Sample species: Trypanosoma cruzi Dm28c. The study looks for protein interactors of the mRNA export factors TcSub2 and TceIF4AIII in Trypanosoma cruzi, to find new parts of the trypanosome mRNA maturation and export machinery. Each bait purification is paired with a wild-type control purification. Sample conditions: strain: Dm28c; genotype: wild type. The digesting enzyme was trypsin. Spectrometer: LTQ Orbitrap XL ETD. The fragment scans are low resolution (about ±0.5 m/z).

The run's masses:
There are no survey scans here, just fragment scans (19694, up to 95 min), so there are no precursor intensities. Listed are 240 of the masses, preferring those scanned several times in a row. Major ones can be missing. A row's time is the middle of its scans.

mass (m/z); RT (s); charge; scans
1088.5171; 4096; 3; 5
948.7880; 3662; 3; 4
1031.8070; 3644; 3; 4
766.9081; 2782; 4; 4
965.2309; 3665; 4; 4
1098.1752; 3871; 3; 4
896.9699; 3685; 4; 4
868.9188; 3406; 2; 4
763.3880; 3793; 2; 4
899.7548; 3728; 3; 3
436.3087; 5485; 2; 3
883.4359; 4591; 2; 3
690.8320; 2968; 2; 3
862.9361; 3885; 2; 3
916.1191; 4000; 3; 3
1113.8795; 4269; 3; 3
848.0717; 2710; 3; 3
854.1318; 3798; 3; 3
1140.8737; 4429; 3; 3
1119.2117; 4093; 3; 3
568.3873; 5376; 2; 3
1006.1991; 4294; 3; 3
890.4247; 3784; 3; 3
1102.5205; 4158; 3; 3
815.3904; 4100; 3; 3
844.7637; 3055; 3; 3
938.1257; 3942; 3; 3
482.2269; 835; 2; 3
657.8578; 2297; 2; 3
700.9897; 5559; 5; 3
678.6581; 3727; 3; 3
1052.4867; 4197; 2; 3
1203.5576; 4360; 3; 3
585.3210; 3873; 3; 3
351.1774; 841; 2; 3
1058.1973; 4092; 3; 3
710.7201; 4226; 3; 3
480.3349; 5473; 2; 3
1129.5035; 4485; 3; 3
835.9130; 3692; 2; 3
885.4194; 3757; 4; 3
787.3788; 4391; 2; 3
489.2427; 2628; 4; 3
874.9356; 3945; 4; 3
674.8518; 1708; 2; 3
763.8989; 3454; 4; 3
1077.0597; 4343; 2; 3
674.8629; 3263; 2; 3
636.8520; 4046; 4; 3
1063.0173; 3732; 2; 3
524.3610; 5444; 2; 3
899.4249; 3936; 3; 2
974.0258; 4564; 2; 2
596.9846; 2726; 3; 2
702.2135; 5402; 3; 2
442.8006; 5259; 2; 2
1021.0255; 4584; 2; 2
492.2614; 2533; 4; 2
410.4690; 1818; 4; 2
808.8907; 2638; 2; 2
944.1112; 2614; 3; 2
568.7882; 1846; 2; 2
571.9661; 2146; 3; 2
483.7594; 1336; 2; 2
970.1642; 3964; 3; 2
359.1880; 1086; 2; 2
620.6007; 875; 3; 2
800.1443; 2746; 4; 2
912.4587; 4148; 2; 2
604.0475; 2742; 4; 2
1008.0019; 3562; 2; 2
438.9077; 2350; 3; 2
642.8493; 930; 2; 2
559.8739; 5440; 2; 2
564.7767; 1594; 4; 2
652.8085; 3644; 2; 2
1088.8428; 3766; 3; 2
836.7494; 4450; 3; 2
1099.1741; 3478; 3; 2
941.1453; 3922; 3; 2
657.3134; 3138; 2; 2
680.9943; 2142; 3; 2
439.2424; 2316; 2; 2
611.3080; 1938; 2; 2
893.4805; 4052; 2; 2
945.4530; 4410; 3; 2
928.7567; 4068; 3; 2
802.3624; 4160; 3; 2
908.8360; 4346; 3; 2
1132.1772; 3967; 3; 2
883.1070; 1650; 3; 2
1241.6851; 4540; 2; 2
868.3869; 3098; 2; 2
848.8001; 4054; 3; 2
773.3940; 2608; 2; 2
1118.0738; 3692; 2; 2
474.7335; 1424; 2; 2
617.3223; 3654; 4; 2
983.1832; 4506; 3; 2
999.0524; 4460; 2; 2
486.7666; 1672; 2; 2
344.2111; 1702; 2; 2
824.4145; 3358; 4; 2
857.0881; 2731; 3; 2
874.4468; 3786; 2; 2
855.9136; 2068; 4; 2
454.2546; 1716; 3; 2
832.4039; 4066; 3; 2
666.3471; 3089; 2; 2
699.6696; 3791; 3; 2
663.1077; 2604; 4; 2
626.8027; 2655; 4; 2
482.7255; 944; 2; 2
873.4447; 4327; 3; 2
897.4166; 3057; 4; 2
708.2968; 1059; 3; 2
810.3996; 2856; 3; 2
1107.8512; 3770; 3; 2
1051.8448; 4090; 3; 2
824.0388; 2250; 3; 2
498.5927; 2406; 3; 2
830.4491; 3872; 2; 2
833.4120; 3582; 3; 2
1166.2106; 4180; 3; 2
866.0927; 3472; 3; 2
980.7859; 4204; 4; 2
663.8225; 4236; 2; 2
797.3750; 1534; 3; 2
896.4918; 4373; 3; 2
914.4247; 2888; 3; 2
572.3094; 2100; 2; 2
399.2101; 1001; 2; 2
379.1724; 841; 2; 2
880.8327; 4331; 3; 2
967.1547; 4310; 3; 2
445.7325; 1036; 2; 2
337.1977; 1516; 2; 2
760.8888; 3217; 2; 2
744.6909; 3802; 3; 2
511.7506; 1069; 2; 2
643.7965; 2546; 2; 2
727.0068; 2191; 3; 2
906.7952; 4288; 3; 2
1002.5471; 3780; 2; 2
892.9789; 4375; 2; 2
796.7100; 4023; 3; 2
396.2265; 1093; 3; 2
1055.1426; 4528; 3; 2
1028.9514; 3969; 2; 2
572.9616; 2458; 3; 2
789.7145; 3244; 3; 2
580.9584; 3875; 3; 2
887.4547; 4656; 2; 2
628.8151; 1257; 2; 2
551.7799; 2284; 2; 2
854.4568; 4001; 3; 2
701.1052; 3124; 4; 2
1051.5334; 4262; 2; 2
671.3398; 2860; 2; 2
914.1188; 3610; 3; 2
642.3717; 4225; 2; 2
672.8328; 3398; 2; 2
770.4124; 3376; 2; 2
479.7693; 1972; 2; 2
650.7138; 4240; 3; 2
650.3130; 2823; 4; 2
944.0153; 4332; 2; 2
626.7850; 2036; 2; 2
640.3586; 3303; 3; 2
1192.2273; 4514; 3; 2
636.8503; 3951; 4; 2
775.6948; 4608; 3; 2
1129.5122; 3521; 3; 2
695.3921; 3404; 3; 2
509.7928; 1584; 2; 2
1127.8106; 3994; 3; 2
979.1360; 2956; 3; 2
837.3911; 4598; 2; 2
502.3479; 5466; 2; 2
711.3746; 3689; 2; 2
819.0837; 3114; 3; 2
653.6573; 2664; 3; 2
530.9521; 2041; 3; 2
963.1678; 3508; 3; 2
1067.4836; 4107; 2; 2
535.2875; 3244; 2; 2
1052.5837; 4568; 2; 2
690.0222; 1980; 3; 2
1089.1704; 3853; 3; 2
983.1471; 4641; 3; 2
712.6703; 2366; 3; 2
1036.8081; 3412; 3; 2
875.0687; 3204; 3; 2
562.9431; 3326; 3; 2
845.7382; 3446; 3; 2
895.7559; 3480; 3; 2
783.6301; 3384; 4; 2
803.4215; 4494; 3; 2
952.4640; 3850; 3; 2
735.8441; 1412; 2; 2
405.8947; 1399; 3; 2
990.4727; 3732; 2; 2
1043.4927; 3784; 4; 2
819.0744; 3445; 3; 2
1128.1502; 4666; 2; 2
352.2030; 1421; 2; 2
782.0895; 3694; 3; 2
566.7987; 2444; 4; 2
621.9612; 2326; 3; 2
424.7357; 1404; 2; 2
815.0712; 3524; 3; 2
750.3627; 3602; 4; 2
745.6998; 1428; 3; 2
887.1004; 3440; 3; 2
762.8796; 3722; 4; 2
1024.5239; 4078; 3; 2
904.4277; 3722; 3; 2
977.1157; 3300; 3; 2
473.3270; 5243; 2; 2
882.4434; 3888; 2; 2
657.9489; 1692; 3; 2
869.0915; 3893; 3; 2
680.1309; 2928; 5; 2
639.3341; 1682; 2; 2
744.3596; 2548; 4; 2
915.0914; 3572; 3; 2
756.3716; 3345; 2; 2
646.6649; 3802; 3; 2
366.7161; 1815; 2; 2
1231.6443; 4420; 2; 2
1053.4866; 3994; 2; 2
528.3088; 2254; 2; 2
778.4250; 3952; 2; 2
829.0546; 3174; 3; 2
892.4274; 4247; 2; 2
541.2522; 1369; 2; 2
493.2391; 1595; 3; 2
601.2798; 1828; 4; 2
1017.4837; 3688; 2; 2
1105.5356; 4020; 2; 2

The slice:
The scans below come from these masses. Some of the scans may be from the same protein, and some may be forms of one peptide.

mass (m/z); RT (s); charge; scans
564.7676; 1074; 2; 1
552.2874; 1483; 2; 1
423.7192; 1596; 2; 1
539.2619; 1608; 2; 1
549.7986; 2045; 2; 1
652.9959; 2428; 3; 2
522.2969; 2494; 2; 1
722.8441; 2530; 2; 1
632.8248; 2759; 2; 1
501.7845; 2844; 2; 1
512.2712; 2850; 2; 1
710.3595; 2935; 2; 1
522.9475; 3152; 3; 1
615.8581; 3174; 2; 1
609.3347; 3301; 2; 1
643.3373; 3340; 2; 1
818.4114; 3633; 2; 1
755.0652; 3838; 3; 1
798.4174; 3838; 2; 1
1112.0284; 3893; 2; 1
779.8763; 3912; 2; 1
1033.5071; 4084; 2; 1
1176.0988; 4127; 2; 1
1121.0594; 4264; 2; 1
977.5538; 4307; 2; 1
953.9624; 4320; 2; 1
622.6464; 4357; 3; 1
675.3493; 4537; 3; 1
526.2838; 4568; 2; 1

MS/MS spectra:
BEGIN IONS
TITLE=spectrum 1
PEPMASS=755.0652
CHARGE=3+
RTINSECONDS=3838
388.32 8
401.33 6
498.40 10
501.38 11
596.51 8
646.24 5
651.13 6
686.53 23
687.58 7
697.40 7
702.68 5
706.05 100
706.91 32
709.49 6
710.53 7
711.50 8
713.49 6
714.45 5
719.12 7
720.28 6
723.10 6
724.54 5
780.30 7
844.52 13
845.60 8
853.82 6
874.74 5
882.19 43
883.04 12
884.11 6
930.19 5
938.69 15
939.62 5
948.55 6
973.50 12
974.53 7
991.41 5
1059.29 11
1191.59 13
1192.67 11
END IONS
Matched peaks: 388.32: y3, 501.38: y4, 686.53: y6, 844.52: y8, 498.40: b5, 713.49: b7, 991.41: b9, 1191.59: b11, 596.51: b11(2+), 710.53: b13(2+), 882.19: b17(2+), 938.69: b18(2+), 1059.29: b20(2+), 973.50: y9 or b9-H2O, 687.58: y6 13C, 845.60: y8 13C, 1192.67: b11 13C
Match: LSALISQYDEAVESANAIQLK - 0.99
From: AAA+ ATPase domain-containing protein (TCDM_04102, V5DIG4)

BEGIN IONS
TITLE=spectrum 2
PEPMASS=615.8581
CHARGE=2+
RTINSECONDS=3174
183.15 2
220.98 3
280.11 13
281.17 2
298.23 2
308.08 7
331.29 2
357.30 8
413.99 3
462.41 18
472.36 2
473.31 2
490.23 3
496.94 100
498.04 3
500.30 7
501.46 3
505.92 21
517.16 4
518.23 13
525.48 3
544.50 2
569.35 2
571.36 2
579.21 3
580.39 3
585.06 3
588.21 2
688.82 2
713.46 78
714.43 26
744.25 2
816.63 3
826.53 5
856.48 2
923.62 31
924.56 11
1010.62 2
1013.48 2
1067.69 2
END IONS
Matched peaks: 331.29: y3, 713.46: y7, 357.30: y7(2+), 826.53: y8, 413.99: y8(2+), 923.62: y9, 462.41: y9(2+), 505.92: y10(2+), 220.98: b2, 308.08: b3, 518.23: b5, 1013.48: b10, 496.94: y10-H2O(2+), 525.48: y11-H2O(2+), 280.11: a3, 490.23: a5, 924.56: y9 13C
Match: YGSPIPVSVLAK - 0.99
From: Proteasome subunit alpha type (ECC02_005939, A0A7J6Y2Z0)

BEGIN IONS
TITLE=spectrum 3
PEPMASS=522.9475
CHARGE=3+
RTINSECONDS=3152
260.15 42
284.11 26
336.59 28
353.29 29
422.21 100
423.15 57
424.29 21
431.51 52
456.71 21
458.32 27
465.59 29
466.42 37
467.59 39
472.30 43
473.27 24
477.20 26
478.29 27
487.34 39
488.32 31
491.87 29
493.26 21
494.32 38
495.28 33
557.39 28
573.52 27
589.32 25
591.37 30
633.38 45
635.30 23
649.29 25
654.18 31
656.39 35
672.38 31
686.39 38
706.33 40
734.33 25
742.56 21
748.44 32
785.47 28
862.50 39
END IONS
Matched peaks: 260.15: y2, 633.38: y5, 748.44: y6, 862.50: y7, 573.52: y10(2+), 422.21: b4, 353.29: b7(2+), 467.59: b9(2+), 654.18: b12(2+)
Match: HGNLPGENDIFILK - 0.90
From: AAA+ ATPase domain-containing protein (TCDM_04102, V5DIG4)

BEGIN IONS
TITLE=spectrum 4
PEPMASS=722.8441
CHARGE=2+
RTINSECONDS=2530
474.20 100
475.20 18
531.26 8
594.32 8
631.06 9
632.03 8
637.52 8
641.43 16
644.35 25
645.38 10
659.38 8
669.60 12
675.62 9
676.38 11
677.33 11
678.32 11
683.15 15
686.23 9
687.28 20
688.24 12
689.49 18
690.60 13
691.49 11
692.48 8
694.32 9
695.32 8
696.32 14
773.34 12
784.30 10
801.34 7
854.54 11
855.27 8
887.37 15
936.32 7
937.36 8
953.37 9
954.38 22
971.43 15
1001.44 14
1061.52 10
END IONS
Matched peaks: 474.20: y4, 644.35: y6, 773.34: y7, 887.37: y8, 1001.44: y9, 594.32: y10(2+), 801.34: b7, 971.43: b9, 784.30: b7-NH3, 953.37: b9-H2O, 954.38: b9-NH3, 475.20: y4 13C, 645.38: y6 13C
Match: VASWNNEGLPSDR - 0.99
From: AAA+ ATPase domain-containing protein (TCDM_04102, V5DIG4)

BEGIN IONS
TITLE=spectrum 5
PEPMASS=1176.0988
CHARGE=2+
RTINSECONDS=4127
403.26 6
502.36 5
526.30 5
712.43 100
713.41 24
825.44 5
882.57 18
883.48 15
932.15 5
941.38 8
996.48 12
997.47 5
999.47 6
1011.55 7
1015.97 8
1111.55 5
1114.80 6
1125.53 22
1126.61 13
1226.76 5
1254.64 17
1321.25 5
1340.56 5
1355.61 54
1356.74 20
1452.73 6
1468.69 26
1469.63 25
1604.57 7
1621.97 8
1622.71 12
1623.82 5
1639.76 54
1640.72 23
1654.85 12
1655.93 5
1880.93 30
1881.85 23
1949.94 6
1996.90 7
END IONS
Matched peaks: 403.26: y3, 502.36: y4, 712.43: y6, 825.44: y7, 882.57: y8, 1011.55: y9, 1125.53: y10, 1254.64: y11, 1355.61: y12, 1468.69: y13, 1654.85: y14, 1880.93: y16, 996.48: b8, 1340.56: b11, 1469.63: b12, 1639.76: b14, 932.15: y16-H2O(2+), 1452.73: b12-NH3, 1622.71: b14-NH3, 713.41: y6 13C, 997.47: b8 13C, 1126.61: y10 13C, 1356.74: y12 13C, 1623.82: b14-NH3 13C, 1640.72: b14 13C, 1655.93: y14 13C, 1881.85: y16 13C
Match: NQLDPEWITENEGIPLVEVR - 0.99
From: AAA+ ATPase domain-containing protein (TCDM_04102, V5DIG4)

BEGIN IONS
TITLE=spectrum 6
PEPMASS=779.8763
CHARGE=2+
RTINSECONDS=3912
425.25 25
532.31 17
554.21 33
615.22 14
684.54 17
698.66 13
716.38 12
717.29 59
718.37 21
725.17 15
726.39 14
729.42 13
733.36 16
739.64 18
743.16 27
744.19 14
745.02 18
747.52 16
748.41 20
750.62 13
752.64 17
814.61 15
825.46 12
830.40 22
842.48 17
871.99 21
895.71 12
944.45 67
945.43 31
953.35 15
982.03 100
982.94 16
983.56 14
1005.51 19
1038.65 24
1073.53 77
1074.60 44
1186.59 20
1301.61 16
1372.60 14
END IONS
Matched peaks: 425.25: y3, 554.21: y4, 717.29: y5, 830.40: y6, 944.45: y7, 1073.53: y8, 1186.59: y9, 1301.61: y10, 1372.60: y11, 615.22: b6, 729.42: b7, 842.48: b8, 1005.51: b9, 825.46: b8-NH3, 718.37: y5 13C, 945.43: y7 13C, 1074.60: y8 13C
Match: VSADLENLYEFMK - 0.99
From: AAA+ ATPase domain-containing protein (TCDM_04102, V5DIG4)

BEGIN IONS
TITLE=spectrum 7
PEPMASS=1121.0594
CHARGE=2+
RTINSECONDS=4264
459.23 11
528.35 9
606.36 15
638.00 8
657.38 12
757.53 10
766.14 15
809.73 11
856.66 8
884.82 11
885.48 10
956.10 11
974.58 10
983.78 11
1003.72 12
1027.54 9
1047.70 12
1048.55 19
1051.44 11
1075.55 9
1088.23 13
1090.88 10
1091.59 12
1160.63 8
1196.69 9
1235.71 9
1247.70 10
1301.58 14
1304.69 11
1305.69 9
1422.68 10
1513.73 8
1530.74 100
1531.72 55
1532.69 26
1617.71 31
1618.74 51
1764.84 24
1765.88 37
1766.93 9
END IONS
Matched peaks: 528.35: y4, 657.38: y5, 1047.70: y8, 1160.63: y9, 1247.70: y10, 1304.69: y11, 1530.74: y13, 766.14: y13(2+), 1617.71: y14, 809.73: y14(2+), 1764.84: y15, 1513.73: y13-NH3, 459.23: b4-H2O, 606.36: b5-H2O, 1305.69: y11 13C, 1531.72: y13 13C
Match: YITVFSPEGSLYQVEYAFK - 0.99
From: Proteasome subunit alpha type (ECC02_005939, A0A7J6Y2Z0)

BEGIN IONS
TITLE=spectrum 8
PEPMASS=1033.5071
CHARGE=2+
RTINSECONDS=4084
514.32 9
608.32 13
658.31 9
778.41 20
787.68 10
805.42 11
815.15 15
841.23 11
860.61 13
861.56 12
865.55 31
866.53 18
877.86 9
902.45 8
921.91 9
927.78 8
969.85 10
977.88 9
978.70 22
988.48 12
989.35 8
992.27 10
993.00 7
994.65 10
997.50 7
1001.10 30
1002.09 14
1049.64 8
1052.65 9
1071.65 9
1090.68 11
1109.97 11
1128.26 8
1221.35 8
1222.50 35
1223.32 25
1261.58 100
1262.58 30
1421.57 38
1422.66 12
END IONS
Matched peaks: 608.32: y5, 778.41: y7, 865.55: y8, 978.70: y9, 1049.64: y10, 1261.58: y12, 1421.57: y13, 927.78: y17(2+), 805.42: b7, 902.45: b8, 514.32: b5-H2O, 866.53: y8 13C, 1262.58: y12 13C, 1422.66: y13 13C
Match: IVFGDLC(+57.02)PDALSGLNSMTR - 0.99
From: AAA+ ATPase domain-containing protein (TCDM_04102, V5DIG4)

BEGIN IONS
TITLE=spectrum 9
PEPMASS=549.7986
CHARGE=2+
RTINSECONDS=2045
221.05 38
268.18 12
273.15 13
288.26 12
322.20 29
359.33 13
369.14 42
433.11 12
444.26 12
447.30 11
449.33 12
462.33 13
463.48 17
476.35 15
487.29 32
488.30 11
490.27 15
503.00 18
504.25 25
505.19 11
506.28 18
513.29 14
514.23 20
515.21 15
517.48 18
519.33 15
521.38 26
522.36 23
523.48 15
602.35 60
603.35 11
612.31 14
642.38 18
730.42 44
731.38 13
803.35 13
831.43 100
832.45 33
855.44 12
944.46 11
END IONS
Matched peaks: 288.26: y2, 359.33: y3, 487.29: y4, 602.35: y5, 730.42: y6, 831.43: y7, 944.46: y8, 521.38: y9(2+), 268.18: b3, 369.14: b4, 612.31: b6, 488.30: y4 13C, 603.35: y5 13C, 731.38: y6 13C, 832.45: y7 13C
Match: GPITQDQALR - 0.99
From: VASt domain-containing protein (TCDM_07371, V5DAU6)

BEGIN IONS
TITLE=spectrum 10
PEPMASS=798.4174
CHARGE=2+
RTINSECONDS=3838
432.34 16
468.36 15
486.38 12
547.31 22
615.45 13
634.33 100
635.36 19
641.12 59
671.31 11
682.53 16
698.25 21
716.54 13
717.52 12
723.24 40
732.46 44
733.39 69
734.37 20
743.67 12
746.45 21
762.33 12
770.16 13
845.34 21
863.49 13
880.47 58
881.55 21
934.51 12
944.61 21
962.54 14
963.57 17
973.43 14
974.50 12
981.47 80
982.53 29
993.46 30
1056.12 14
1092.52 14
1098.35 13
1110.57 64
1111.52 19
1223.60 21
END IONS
Matched peaks: 432.34: y4, 547.31: y5, 634.33: y6, 733.39: y7, 880.47: y8, 981.47: y9, 1110.57: y10, 1223.60: y11, 486.38: b5, 615.45: b6, 716.54: b7, 863.49: b8, 962.54: b9, 1092.52: y10-H2O, 682.53: y13-H2O(2+), 468.36: b5-H2O, 944.61: b9-H2O, 934.51: a9, 635.36: y6 13C, 734.37: y7 13C, 881.55: y8 13C, 982.53: y9 13C, 1111.52: y10 13C
Match: LTSALETFVSDSIGR - 0.99
From: AAA+ ATPase domain-containing protein (TCDM_04102, V5DIG4)

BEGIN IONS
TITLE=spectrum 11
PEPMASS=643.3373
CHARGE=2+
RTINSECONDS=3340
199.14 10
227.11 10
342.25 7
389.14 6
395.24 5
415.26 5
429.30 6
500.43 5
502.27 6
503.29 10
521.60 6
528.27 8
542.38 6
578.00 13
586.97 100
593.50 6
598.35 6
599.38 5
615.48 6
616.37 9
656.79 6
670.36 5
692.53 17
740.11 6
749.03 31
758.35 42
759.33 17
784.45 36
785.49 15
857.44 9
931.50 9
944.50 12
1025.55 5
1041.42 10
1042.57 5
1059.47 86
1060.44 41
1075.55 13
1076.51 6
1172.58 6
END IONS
Matched peaks: 395.24: y3, 542.38: y4, 758.35: y6, 857.44: y7, 944.50: y8, 1059.47: y9, 1172.58: y10, 586.97: y10(2+), 227.11: b2, 342.25: b3, 528.27: b5, 1041.42: y9-H2O, 578.00: y10-H2O(2+), 199.14: a2, 759.33: y6 13C, 1060.44: y9 13C
Match: IIDSVDTFTFK - 0.99
From: AAA+ ATPase domain-containing protein (TCDM_04102, V5DIG4)

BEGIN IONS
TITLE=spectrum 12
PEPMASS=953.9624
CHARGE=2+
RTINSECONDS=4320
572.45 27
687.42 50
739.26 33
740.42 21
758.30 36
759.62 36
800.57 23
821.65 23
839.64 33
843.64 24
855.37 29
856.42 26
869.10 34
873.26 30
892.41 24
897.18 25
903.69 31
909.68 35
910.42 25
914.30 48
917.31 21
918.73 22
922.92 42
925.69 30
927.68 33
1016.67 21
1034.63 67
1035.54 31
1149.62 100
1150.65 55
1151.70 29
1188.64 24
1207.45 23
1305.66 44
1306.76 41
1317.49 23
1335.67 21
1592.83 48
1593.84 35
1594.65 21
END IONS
Matched peaks: 572.45: y5, 687.42: y6, 800.57: y7, 1034.63: y9, 1149.62: y10, 1305.66: y12, 739.26: y14(2+), 1592.83: y15, 758.30: b7, 873.26: b8, 1335.67: b12, 1016.67: y9-H2O, 855.37: b8-H2O, 1317.49: b12-H2O, 1035.54: y9 13C, 1150.65: y10 13C, 1306.76: y12 13C, 1593.84: y15 13C
Match: WQDGDGVDSFIDLALQK - 0.99
From: AAA+ ATPase domain-containing protein (TCDM_04102, V5DIG4)

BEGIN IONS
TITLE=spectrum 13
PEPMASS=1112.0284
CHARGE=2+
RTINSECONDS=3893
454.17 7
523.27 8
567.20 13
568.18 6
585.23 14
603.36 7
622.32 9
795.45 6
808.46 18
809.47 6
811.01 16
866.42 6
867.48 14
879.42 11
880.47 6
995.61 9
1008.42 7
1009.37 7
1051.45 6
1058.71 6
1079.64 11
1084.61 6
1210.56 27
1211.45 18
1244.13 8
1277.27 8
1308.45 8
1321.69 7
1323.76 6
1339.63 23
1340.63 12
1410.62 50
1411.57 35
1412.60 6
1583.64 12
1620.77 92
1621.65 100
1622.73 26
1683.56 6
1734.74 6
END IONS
Matched peaks: 523.27: y4, 622.32: y5, 808.46: y6, 879.42: y7, 1008.42: y8, 1210.56: y10, 1339.63: y11, 1410.62: y12, 1620.77: y14, 811.01: y14(2+), 867.48: y15(2+), 603.36: b6, 1321.69: y11-H2O, 585.23: b6-H2O, 795.45: b8-H2O, 866.42: b9-H2O, 1583.64: b15-H2O, 809.47: y6 13C, 880.47: y7 13C, 1211.45: y10 13C, 1340.63: y11 13C, 1411.57: y12 13C, 1621.65: y14 13C
Match: ESEGSLPIAEDSEAWVNYVK - 0.99
From: AAA+ ATPase domain-containing protein (TCDM_04102, V5DIG4)

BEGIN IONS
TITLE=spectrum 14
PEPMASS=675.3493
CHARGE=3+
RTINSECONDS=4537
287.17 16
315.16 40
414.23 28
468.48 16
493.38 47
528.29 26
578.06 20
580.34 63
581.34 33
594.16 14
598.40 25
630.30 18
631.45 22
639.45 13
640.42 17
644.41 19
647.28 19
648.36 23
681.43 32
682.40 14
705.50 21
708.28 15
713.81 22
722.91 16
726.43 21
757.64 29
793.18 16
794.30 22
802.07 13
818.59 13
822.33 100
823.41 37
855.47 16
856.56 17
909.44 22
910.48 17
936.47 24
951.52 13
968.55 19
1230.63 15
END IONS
Matched peaks: 493.38: y4, 580.34: y5, 681.43: y6, 909.44: y8, 598.40: b5, 726.43: b6, 855.47: b7, 968.55: b8, 1230.63: b10, 722.91: b12(2+), 802.07: b14(2+), 818.59: y14-H2O(2+), 951.52: b8-NH3, 757.64: b13-H2O(2+), 793.18: b14-H2O(2+), 713.81: y12(2+) or b12-H2O(2+), 682.40: y6 13C
Match: ELQNLQELFDLTSAQFK - 0.99
From: AAA+ ATPase domain-containing protein (TCDM_04102, V5DIG4)

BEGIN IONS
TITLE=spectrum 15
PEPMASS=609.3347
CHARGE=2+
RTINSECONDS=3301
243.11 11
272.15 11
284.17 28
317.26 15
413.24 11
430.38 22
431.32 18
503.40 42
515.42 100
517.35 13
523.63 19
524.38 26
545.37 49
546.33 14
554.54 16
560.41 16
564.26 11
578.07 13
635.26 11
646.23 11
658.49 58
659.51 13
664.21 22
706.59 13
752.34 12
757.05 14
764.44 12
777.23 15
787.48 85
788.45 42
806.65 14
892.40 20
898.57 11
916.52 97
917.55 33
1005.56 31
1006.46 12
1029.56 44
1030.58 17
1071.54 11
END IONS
Matched peaks: 317.26: y3, 430.38: y4, 545.37: y5, 658.49: y6, 787.48: y7, 916.52: y8, 1029.56: y9, 515.42: y9(2+), 560.41: b5, 1071.54: b10, 898.57: y8-H2O, 284.17: b3-H2O, 413.24: b4-H2O, 546.33: y5 13C, 659.51: y6 13C, 917.55: y8 13C, 1030.58: y9 13C
Match: STIEELDLGLK - 0.99
From: AAA+ ATPase domain-containing protein (TCDM_04102, V5DIG4)

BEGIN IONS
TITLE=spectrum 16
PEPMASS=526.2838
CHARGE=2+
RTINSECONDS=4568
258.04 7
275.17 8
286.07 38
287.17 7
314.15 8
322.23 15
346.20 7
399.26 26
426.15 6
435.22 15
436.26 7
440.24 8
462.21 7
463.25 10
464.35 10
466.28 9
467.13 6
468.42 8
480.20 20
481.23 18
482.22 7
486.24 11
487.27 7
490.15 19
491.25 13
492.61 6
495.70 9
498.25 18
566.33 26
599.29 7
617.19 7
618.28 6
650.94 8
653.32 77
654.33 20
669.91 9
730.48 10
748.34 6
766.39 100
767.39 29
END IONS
Matched peaks: 322.23: y2, 435.22: y3, 566.33: y4, 653.32: y5, 766.39: y6, 440.24: y7(2+), 286.07: b3, 399.26: b4, 486.24: b5, 617.19: b6, 730.48: b7, 748.34: y6-H2O, 599.29: b6-H2O, 258.04: a3, 654.33: y5 13C, 767.39: y6 13C
Match: DGILSMIFR - 0.99
From: AAA+ ATPase domain-containing protein (TCDM_04102, V5DIG4)

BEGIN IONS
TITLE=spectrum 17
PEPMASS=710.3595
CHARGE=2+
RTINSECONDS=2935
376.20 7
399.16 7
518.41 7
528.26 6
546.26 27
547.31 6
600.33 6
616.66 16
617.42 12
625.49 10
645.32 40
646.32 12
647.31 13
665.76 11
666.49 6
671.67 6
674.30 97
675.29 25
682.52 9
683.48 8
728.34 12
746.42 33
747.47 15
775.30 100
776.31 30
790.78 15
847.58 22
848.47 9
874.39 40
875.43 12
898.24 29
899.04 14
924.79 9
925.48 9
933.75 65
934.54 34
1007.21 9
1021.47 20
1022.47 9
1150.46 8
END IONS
Matched peaks: 674.30: y6, 775.30: y7, 874.39: y8, 1021.47: y9, 1150.46: y10, 625.49: y11(2+), 399.16: b4, 546.26: b5, 645.32: b6, 746.42: b7, 665.76: y12-H2O(2+), 528.26: b5-H2O, 728.34: b7-H2O, 518.41: a5, 547.31: b5 13C, 646.32: b6 13C, 675.29: y6 13C, 747.47: b7 13C, 776.31: y7 13C, 875.43: y8 13C, 1022.47: y9 13C
Match: AVVEFVTPEDASR - 0.99
From: HNRNPA (TCDM_06782, V5AVW1)

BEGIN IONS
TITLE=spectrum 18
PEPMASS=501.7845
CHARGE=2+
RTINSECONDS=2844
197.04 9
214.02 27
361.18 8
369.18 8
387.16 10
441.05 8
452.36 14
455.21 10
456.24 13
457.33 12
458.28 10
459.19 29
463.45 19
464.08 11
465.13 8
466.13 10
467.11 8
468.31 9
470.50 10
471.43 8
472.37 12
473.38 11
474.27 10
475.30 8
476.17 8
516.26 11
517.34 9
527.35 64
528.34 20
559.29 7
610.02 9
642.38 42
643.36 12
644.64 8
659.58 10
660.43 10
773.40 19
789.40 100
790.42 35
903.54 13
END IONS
Matched peaks: 527.35: y5, 642.38: y6, 789.40: y7, 903.54: y8, 452.36: y8(2+), 214.02: b2, 361.18: b3, 197.04: b2-NH3, 459.19: b4-NH3, 528.34: y5 13C, 643.36: y6 13C, 790.42: y7 13C
Match: VNFDPALVK - 0.99
From: AAA+ ATPase domain-containing protein (TCDM_04102, V5DIG4)

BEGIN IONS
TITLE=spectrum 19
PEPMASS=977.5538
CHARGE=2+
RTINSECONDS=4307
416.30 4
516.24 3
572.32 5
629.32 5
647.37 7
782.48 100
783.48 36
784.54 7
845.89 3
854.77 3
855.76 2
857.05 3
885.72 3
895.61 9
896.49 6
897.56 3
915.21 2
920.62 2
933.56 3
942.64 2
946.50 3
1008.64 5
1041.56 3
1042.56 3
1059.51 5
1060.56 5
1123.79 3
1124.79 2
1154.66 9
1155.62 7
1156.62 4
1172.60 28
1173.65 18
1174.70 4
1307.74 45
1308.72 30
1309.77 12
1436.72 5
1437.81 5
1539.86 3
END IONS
Matched peaks: 416.30: y3, 572.32: y5, 782.48: y7, 895.61: y8, 1008.64: y9, 1123.79: y10, 1307.74: y12, 1436.72: y13, 647.37: b6, 946.50: b9, 1059.51: b10, 1172.60: b11, 629.32: b6-H2O, 1041.56: b10-H2O, 1042.56: b10-NH3, 1154.66: b11-H2O, 783.48: y7 13C, 896.49: y8 13C, 1124.79: y10 13C, 1173.65: b11 13C, 1308.72: y12 13C, 1437.81: y13 13C
Match: VFLSAEPSN(+0.98)LIPIGVLQR - 0.98
From: AAA+ ATPase domain-containing protein (TCDM_04102, V5DIG4)

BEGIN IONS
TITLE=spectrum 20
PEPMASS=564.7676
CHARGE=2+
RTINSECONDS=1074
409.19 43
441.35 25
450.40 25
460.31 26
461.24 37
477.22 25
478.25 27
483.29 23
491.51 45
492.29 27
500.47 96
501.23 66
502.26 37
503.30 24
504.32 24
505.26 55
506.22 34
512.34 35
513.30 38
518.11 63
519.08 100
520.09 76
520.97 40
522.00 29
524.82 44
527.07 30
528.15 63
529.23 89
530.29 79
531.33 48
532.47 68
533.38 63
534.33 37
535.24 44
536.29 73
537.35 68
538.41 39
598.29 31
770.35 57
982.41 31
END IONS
Matched peaks: 461.24: y4, 598.29: y5, 770.35: y7, 450.40: y8(2+), 536.29: y10(2+), 982.41: b10, 441.35: y8-H2O(2+)
Match: GATEGDHSVQK - 0.99
From: AAA+ ATPase domain-containing protein (TCDM_04102, V5DIG4)

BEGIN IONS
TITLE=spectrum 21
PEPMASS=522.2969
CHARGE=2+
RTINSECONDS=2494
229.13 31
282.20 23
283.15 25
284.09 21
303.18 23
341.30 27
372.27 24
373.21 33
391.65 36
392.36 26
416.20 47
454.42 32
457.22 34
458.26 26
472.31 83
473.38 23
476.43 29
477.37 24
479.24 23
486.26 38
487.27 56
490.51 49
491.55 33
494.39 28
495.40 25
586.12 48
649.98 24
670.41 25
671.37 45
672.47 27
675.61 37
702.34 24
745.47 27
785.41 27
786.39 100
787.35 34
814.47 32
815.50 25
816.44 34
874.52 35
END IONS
Matched peaks: none made
Match: unidentified

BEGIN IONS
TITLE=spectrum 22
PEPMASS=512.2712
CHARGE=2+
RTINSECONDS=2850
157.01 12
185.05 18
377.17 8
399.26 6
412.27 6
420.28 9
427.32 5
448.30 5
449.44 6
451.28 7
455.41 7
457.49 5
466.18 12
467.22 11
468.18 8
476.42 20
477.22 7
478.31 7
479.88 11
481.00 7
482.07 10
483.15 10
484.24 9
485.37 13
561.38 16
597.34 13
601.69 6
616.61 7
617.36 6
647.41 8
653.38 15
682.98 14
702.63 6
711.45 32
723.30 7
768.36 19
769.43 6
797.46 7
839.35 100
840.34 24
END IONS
Matched peaks: 377.17: y3, 653.38: y5, 768.36: y6, 839.35: y7, 420.28: y7(2+), 185.05: b2, 647.41: b6, 157.01: a2, 769.43: y6 13C, 840.34: y7 13C
Match: ALADYLETK - 0.98
From: AAA+ ATPase domain-containing protein (TCDM_04102, V5DIG4)

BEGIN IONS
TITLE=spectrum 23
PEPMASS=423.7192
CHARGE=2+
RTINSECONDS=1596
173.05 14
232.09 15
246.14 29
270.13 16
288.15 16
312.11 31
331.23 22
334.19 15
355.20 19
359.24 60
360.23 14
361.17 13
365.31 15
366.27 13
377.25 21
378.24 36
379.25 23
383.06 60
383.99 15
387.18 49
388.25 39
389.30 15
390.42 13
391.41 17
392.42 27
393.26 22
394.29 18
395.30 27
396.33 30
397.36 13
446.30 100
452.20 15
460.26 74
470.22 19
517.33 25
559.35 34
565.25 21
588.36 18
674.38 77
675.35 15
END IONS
Matched peaks: 232.09: y2, 331.23: y3, 460.26: y4, 559.35: y5, 674.38: y6, 173.05: b2, 288.15: b3, 387.18: b4, 270.13: b3-H2O, 675.35: y6 13C
Match: ATDVEVGR - 0.99
From: Proteasome subunit alpha type (ECC02_005939, A0A7J6Y2Z0)

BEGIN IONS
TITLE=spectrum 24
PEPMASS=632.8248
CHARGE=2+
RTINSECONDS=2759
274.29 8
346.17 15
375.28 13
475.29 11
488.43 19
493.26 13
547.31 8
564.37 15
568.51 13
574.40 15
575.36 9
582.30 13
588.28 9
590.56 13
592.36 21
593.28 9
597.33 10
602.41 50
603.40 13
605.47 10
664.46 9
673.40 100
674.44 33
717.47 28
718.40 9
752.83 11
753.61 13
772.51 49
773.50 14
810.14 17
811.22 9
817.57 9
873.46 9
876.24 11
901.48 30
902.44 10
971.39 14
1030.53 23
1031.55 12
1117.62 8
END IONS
Matched peaks: 375.28: y3, 488.43: y4, 602.41: y5, 673.40: y6, 772.51: y7, 901.48: y8, 1030.53: y9, 1117.62: y10, 493.26: b4, 592.36: b5, 346.17: b3-H2O, 475.29: b4-H2O, 574.40: b5-H2O, 873.46: b8-NH3, 564.37: a5, 593.28: b5 13C, 603.40: y5 13C, 674.44: y6 13C, 773.50: y7 13C, 902.44: y8 13C, 1031.55: y9 13C
Match: FSEEVANIVEK - 0.99
From: AAA+ ATPase domain-containing protein (TCDM_04102, V5DIG4)

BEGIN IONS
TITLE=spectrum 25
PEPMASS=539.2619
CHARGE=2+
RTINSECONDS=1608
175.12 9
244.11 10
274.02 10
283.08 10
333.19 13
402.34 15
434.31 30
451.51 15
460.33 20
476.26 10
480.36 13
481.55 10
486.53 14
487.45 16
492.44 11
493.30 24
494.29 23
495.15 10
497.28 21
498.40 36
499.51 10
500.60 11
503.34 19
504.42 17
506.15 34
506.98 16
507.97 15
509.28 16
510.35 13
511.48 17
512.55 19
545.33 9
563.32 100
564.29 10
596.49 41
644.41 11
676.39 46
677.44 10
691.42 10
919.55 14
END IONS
Matched peaks: 175.12: y1, 333.19: y3, 434.31: y4, 563.32: y5, 676.39: y6, 919.55: y8, 460.33: y8(2+), 274.02: b3, 402.34: b4, 644.41: b6, 545.33: y5-H2O, 497.28: b5-H2O, 564.29: y5 13C, 677.44: y6 13C
Match: SADQIETSAR - 0.99
From: AAA+ ATPase domain-containing protein (TCDM_04102, V5DIG4)

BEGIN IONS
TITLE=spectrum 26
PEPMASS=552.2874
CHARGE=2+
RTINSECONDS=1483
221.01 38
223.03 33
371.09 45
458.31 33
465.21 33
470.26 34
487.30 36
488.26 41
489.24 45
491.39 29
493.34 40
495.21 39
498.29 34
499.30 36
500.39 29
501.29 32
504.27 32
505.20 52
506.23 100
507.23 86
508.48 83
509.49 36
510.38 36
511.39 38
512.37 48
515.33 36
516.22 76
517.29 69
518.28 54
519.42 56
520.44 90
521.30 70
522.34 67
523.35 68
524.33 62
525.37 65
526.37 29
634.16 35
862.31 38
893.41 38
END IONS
Matched peaks: 520.44: y4, 634.16: y5, 862.31: y7, 488.26: y8(2+), 470.26: b4
Match: KLIDNEESR - 0.70
From: AAA+ ATPase domain-containing protein (TCDM_04102, V5DIG4), if the peptide is right

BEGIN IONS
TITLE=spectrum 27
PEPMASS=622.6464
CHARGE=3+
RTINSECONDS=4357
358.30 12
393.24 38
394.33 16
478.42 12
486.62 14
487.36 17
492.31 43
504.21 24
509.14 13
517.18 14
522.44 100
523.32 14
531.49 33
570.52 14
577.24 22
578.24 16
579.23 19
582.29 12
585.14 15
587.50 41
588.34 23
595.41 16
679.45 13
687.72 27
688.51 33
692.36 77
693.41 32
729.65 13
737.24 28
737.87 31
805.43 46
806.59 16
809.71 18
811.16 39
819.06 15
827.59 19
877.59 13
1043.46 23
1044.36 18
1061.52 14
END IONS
Matched peaks: none made
Match: not identified

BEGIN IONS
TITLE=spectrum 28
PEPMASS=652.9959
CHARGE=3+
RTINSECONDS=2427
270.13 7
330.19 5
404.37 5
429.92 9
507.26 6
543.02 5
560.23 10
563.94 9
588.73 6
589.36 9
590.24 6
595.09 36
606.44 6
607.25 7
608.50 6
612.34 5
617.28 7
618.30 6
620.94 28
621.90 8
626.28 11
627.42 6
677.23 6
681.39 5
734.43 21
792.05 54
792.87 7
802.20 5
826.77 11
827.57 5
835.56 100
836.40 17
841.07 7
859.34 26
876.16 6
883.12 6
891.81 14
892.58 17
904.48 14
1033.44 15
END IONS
Matched peaks: 404.37: y4, 560.23: y6, 507.26: y10(2+), 563.94: y11(2+), 620.94: y12(2+), 677.23: y13(2+), 734.43: y14(2+), 792.05: y15(2+), 835.56: y16(2+), 595.09: y17(3+), 330.19: y3-NH3, 859.34: y9-NH3, 429.92: y9-H2O(2+), 270.13: b3-H2O, 891.81: y17(2+) or b18(2+)
Match: SSLSDNLNLHQSTGVGTAR - 0.99
From: VASt domain-containing protein (TCDM_07371, V5DAU6)

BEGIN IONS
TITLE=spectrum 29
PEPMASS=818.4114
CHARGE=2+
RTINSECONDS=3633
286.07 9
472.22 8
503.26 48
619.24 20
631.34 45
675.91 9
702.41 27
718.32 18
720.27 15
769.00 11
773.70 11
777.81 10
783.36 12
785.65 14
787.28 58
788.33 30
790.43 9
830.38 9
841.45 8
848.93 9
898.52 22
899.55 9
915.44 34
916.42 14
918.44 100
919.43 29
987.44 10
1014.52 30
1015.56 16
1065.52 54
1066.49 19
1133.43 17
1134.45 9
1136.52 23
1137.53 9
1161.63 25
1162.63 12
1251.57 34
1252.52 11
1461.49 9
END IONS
Matched peaks: 503.26: y4, 631.34: y5, 918.44: y7, 1065.52: y8, 1136.52: y9, 1251.57: y10, 675.91: y11(2+), 769.00: y13(2+), 286.07: b3, 718.32: b7, 1133.43: b10, 702.41: y12-H2O(2+), 987.44: b9-H2O, 472.22: a5, 919.43: y7 13C, 1066.49: y8 13C, 1134.45: b10 13C, 1137.53: y9 13C, 1252.52: y10 13C
Match: VDAVDAFTWQSQLR - 0.99
From: AAA+ ATPase domain-containing protein (TCDM_04102, V5DIG4)

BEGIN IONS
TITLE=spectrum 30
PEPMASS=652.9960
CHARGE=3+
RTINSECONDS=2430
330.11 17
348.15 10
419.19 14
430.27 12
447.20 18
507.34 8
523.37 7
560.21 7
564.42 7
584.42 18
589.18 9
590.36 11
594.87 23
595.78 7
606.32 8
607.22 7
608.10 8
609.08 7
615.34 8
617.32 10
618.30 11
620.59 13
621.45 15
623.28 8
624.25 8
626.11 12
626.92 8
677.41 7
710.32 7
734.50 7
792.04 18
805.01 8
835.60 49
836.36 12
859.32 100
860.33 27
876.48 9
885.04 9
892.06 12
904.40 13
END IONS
Same precursor as scan 28 and at about the same time. Recurring here: that scan's y6, y10(2+), y13(2+), y14(2+), y15(2+) and y16(2+).
Matched peaks: 560.21: y6, 876.48: y9, 507.34: y10(2+), 677.41: y13(2+), 734.50: y14(2+), 792.04: y15(2+), 835.60: y16(2+), 624.25: y18(3+), 330.11: y3-NH3, 892.06: y17(2+) or b18(2+)
Match: SSLSDNLNLHQSTGVGTAR - 0.99
From: VASt domain-containing protein (TCDM_07371, V5DAU6)

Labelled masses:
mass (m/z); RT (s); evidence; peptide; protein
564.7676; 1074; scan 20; GATEGDHSVQK; AAA+ ATPase domain-containing protein (V5DIG4)
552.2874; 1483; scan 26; KLIDNEESR (uncertain); AAA+ ATPase domain-containing protein (V5DIG4), if the peptide is right
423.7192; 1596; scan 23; ATDVEVGR; Proteasome subunit alpha type (A0A7J6Y2Z0)
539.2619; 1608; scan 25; SADQIETSAR; AAA+ ATPase domain-containing protein (V5DIG4)
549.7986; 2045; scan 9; GPITQDQALR; VASt domain-containing protein (V5DAU6)
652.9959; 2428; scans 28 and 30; SSLSDNLNLHQSTGVGTAR; VASt domain-containing protein (V5DAU6)
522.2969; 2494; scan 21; unassigned; -
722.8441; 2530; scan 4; VASWNNEGLPSDR; AAA+ ATPase domain-containing protein (V5DIG4)
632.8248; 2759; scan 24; FSEEVANIVEK; AAA+ ATPase domain-containing protein (V5DIG4)
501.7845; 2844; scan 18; VNFDPALVK; AAA+ ATPase domain-containing protein (V5DIG4)
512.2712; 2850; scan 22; ALADYLETK; AAA+ ATPase domain-containing protein (V5DIG4)
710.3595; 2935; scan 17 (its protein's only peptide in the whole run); AVVEFVTPEDASR; HNRNPA (V5AVW1) (rests on one peptide)
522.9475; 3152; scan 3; HGNLPGENDIFILK; AAA+ ATPase domain-containing protein (V5DIG4)
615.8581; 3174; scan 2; YGSPIPVSVLAK; Proteasome subunit alpha type (A0A7J6Y2Z0)
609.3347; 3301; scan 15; STIEELDLGLK; AAA+ ATPase domain-containing protein (V5DIG4)
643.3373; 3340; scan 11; IIDSVDTFTFK; AAA+ ATPase domain-containing protein (V5DIG4)
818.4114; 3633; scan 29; VDAVDAFTWQSQLR; AAA+ ATPase domain-containing protein (V5DIG4)
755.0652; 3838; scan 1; LSALISQYDEAVESANAIQLK; AAA+ ATPase domain-containing protein (V5DIG4)
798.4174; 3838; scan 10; LTSALETFVSDSIGR; AAA+ ATPase domain-containing protein (V5DIG4)
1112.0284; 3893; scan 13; ESEGSLPIAEDSEAWVNYVK; AAA+ ATPase domain-containing protein (V5DIG4)
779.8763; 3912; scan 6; VSADLENLYEFMK; AAA+ ATPase domain-containing protein (V5DIG4)
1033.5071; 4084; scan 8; IVFGDLC(+57.02)PDALSGLNSMTR; AAA+ ATPase domain-containing protein (V5DIG4)
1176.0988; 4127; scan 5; NQLDPEWITENEGIPLVEVR; AAA+ ATPase domain-containing protein (V5DIG4)
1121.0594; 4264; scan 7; YITVFSPEGSLYQVEYAFK; Proteasome subunit alpha type (A0A7J6Y2Z0)
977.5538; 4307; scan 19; VFLSAEPSN(+0.98)LIPIGVLQR; AAA+ ATPase domain-containing protein (V5DIG4)
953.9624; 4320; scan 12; WQDGDGVDSFIDLALQK; AAA+ ATPase domain-containing protein (V5DIG4)
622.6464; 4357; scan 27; unassigned; -
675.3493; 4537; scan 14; ELQNLQELFDLTSAQFK; AAA+ ATPase domain-containing protein (V5DIG4)
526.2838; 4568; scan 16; DGILSMIFR; AAA+ ATPase domain-containing protein (V5DIG4)

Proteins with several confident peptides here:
- Scans 1, 3, 4, 5, 6, 8, 10, 11, 12, 13, 14, 15, 16, 18, 19, 20, 22, 24, 25 and 29: 20 peptides of AAA+ ATPase domain-containing protein (TCDM_04102, V5DIG4). These scans cover residues 103-121, 669-677, 765-781, 867-886, 909-928, 950-960, 1132-1144, 1311-1327, 1456-1466, 1639-1647, 1682-1692, 1849-1862, 2172-2185, 2259-2267, 3390-3410, 3507-3519, 3946-3960, 4174-4191, 4452-4462 and 4565-4574 of its 4669 residues. Scan 26 may belong here too.
- Scans 2, 7 and 23: 3 peptides of Proteasome subunit alpha type (ECC02_005939, A0A7J6Y2Z0). These scans cover residues 9-27, 102-113 and 216-223 of its 250 residues.
- Scans 9, 28 and 30: 2 peptides of VASt domain-containing protein (TCDM_07371, V5DAU6). These scans cover residues 306-334 of its 387 residues.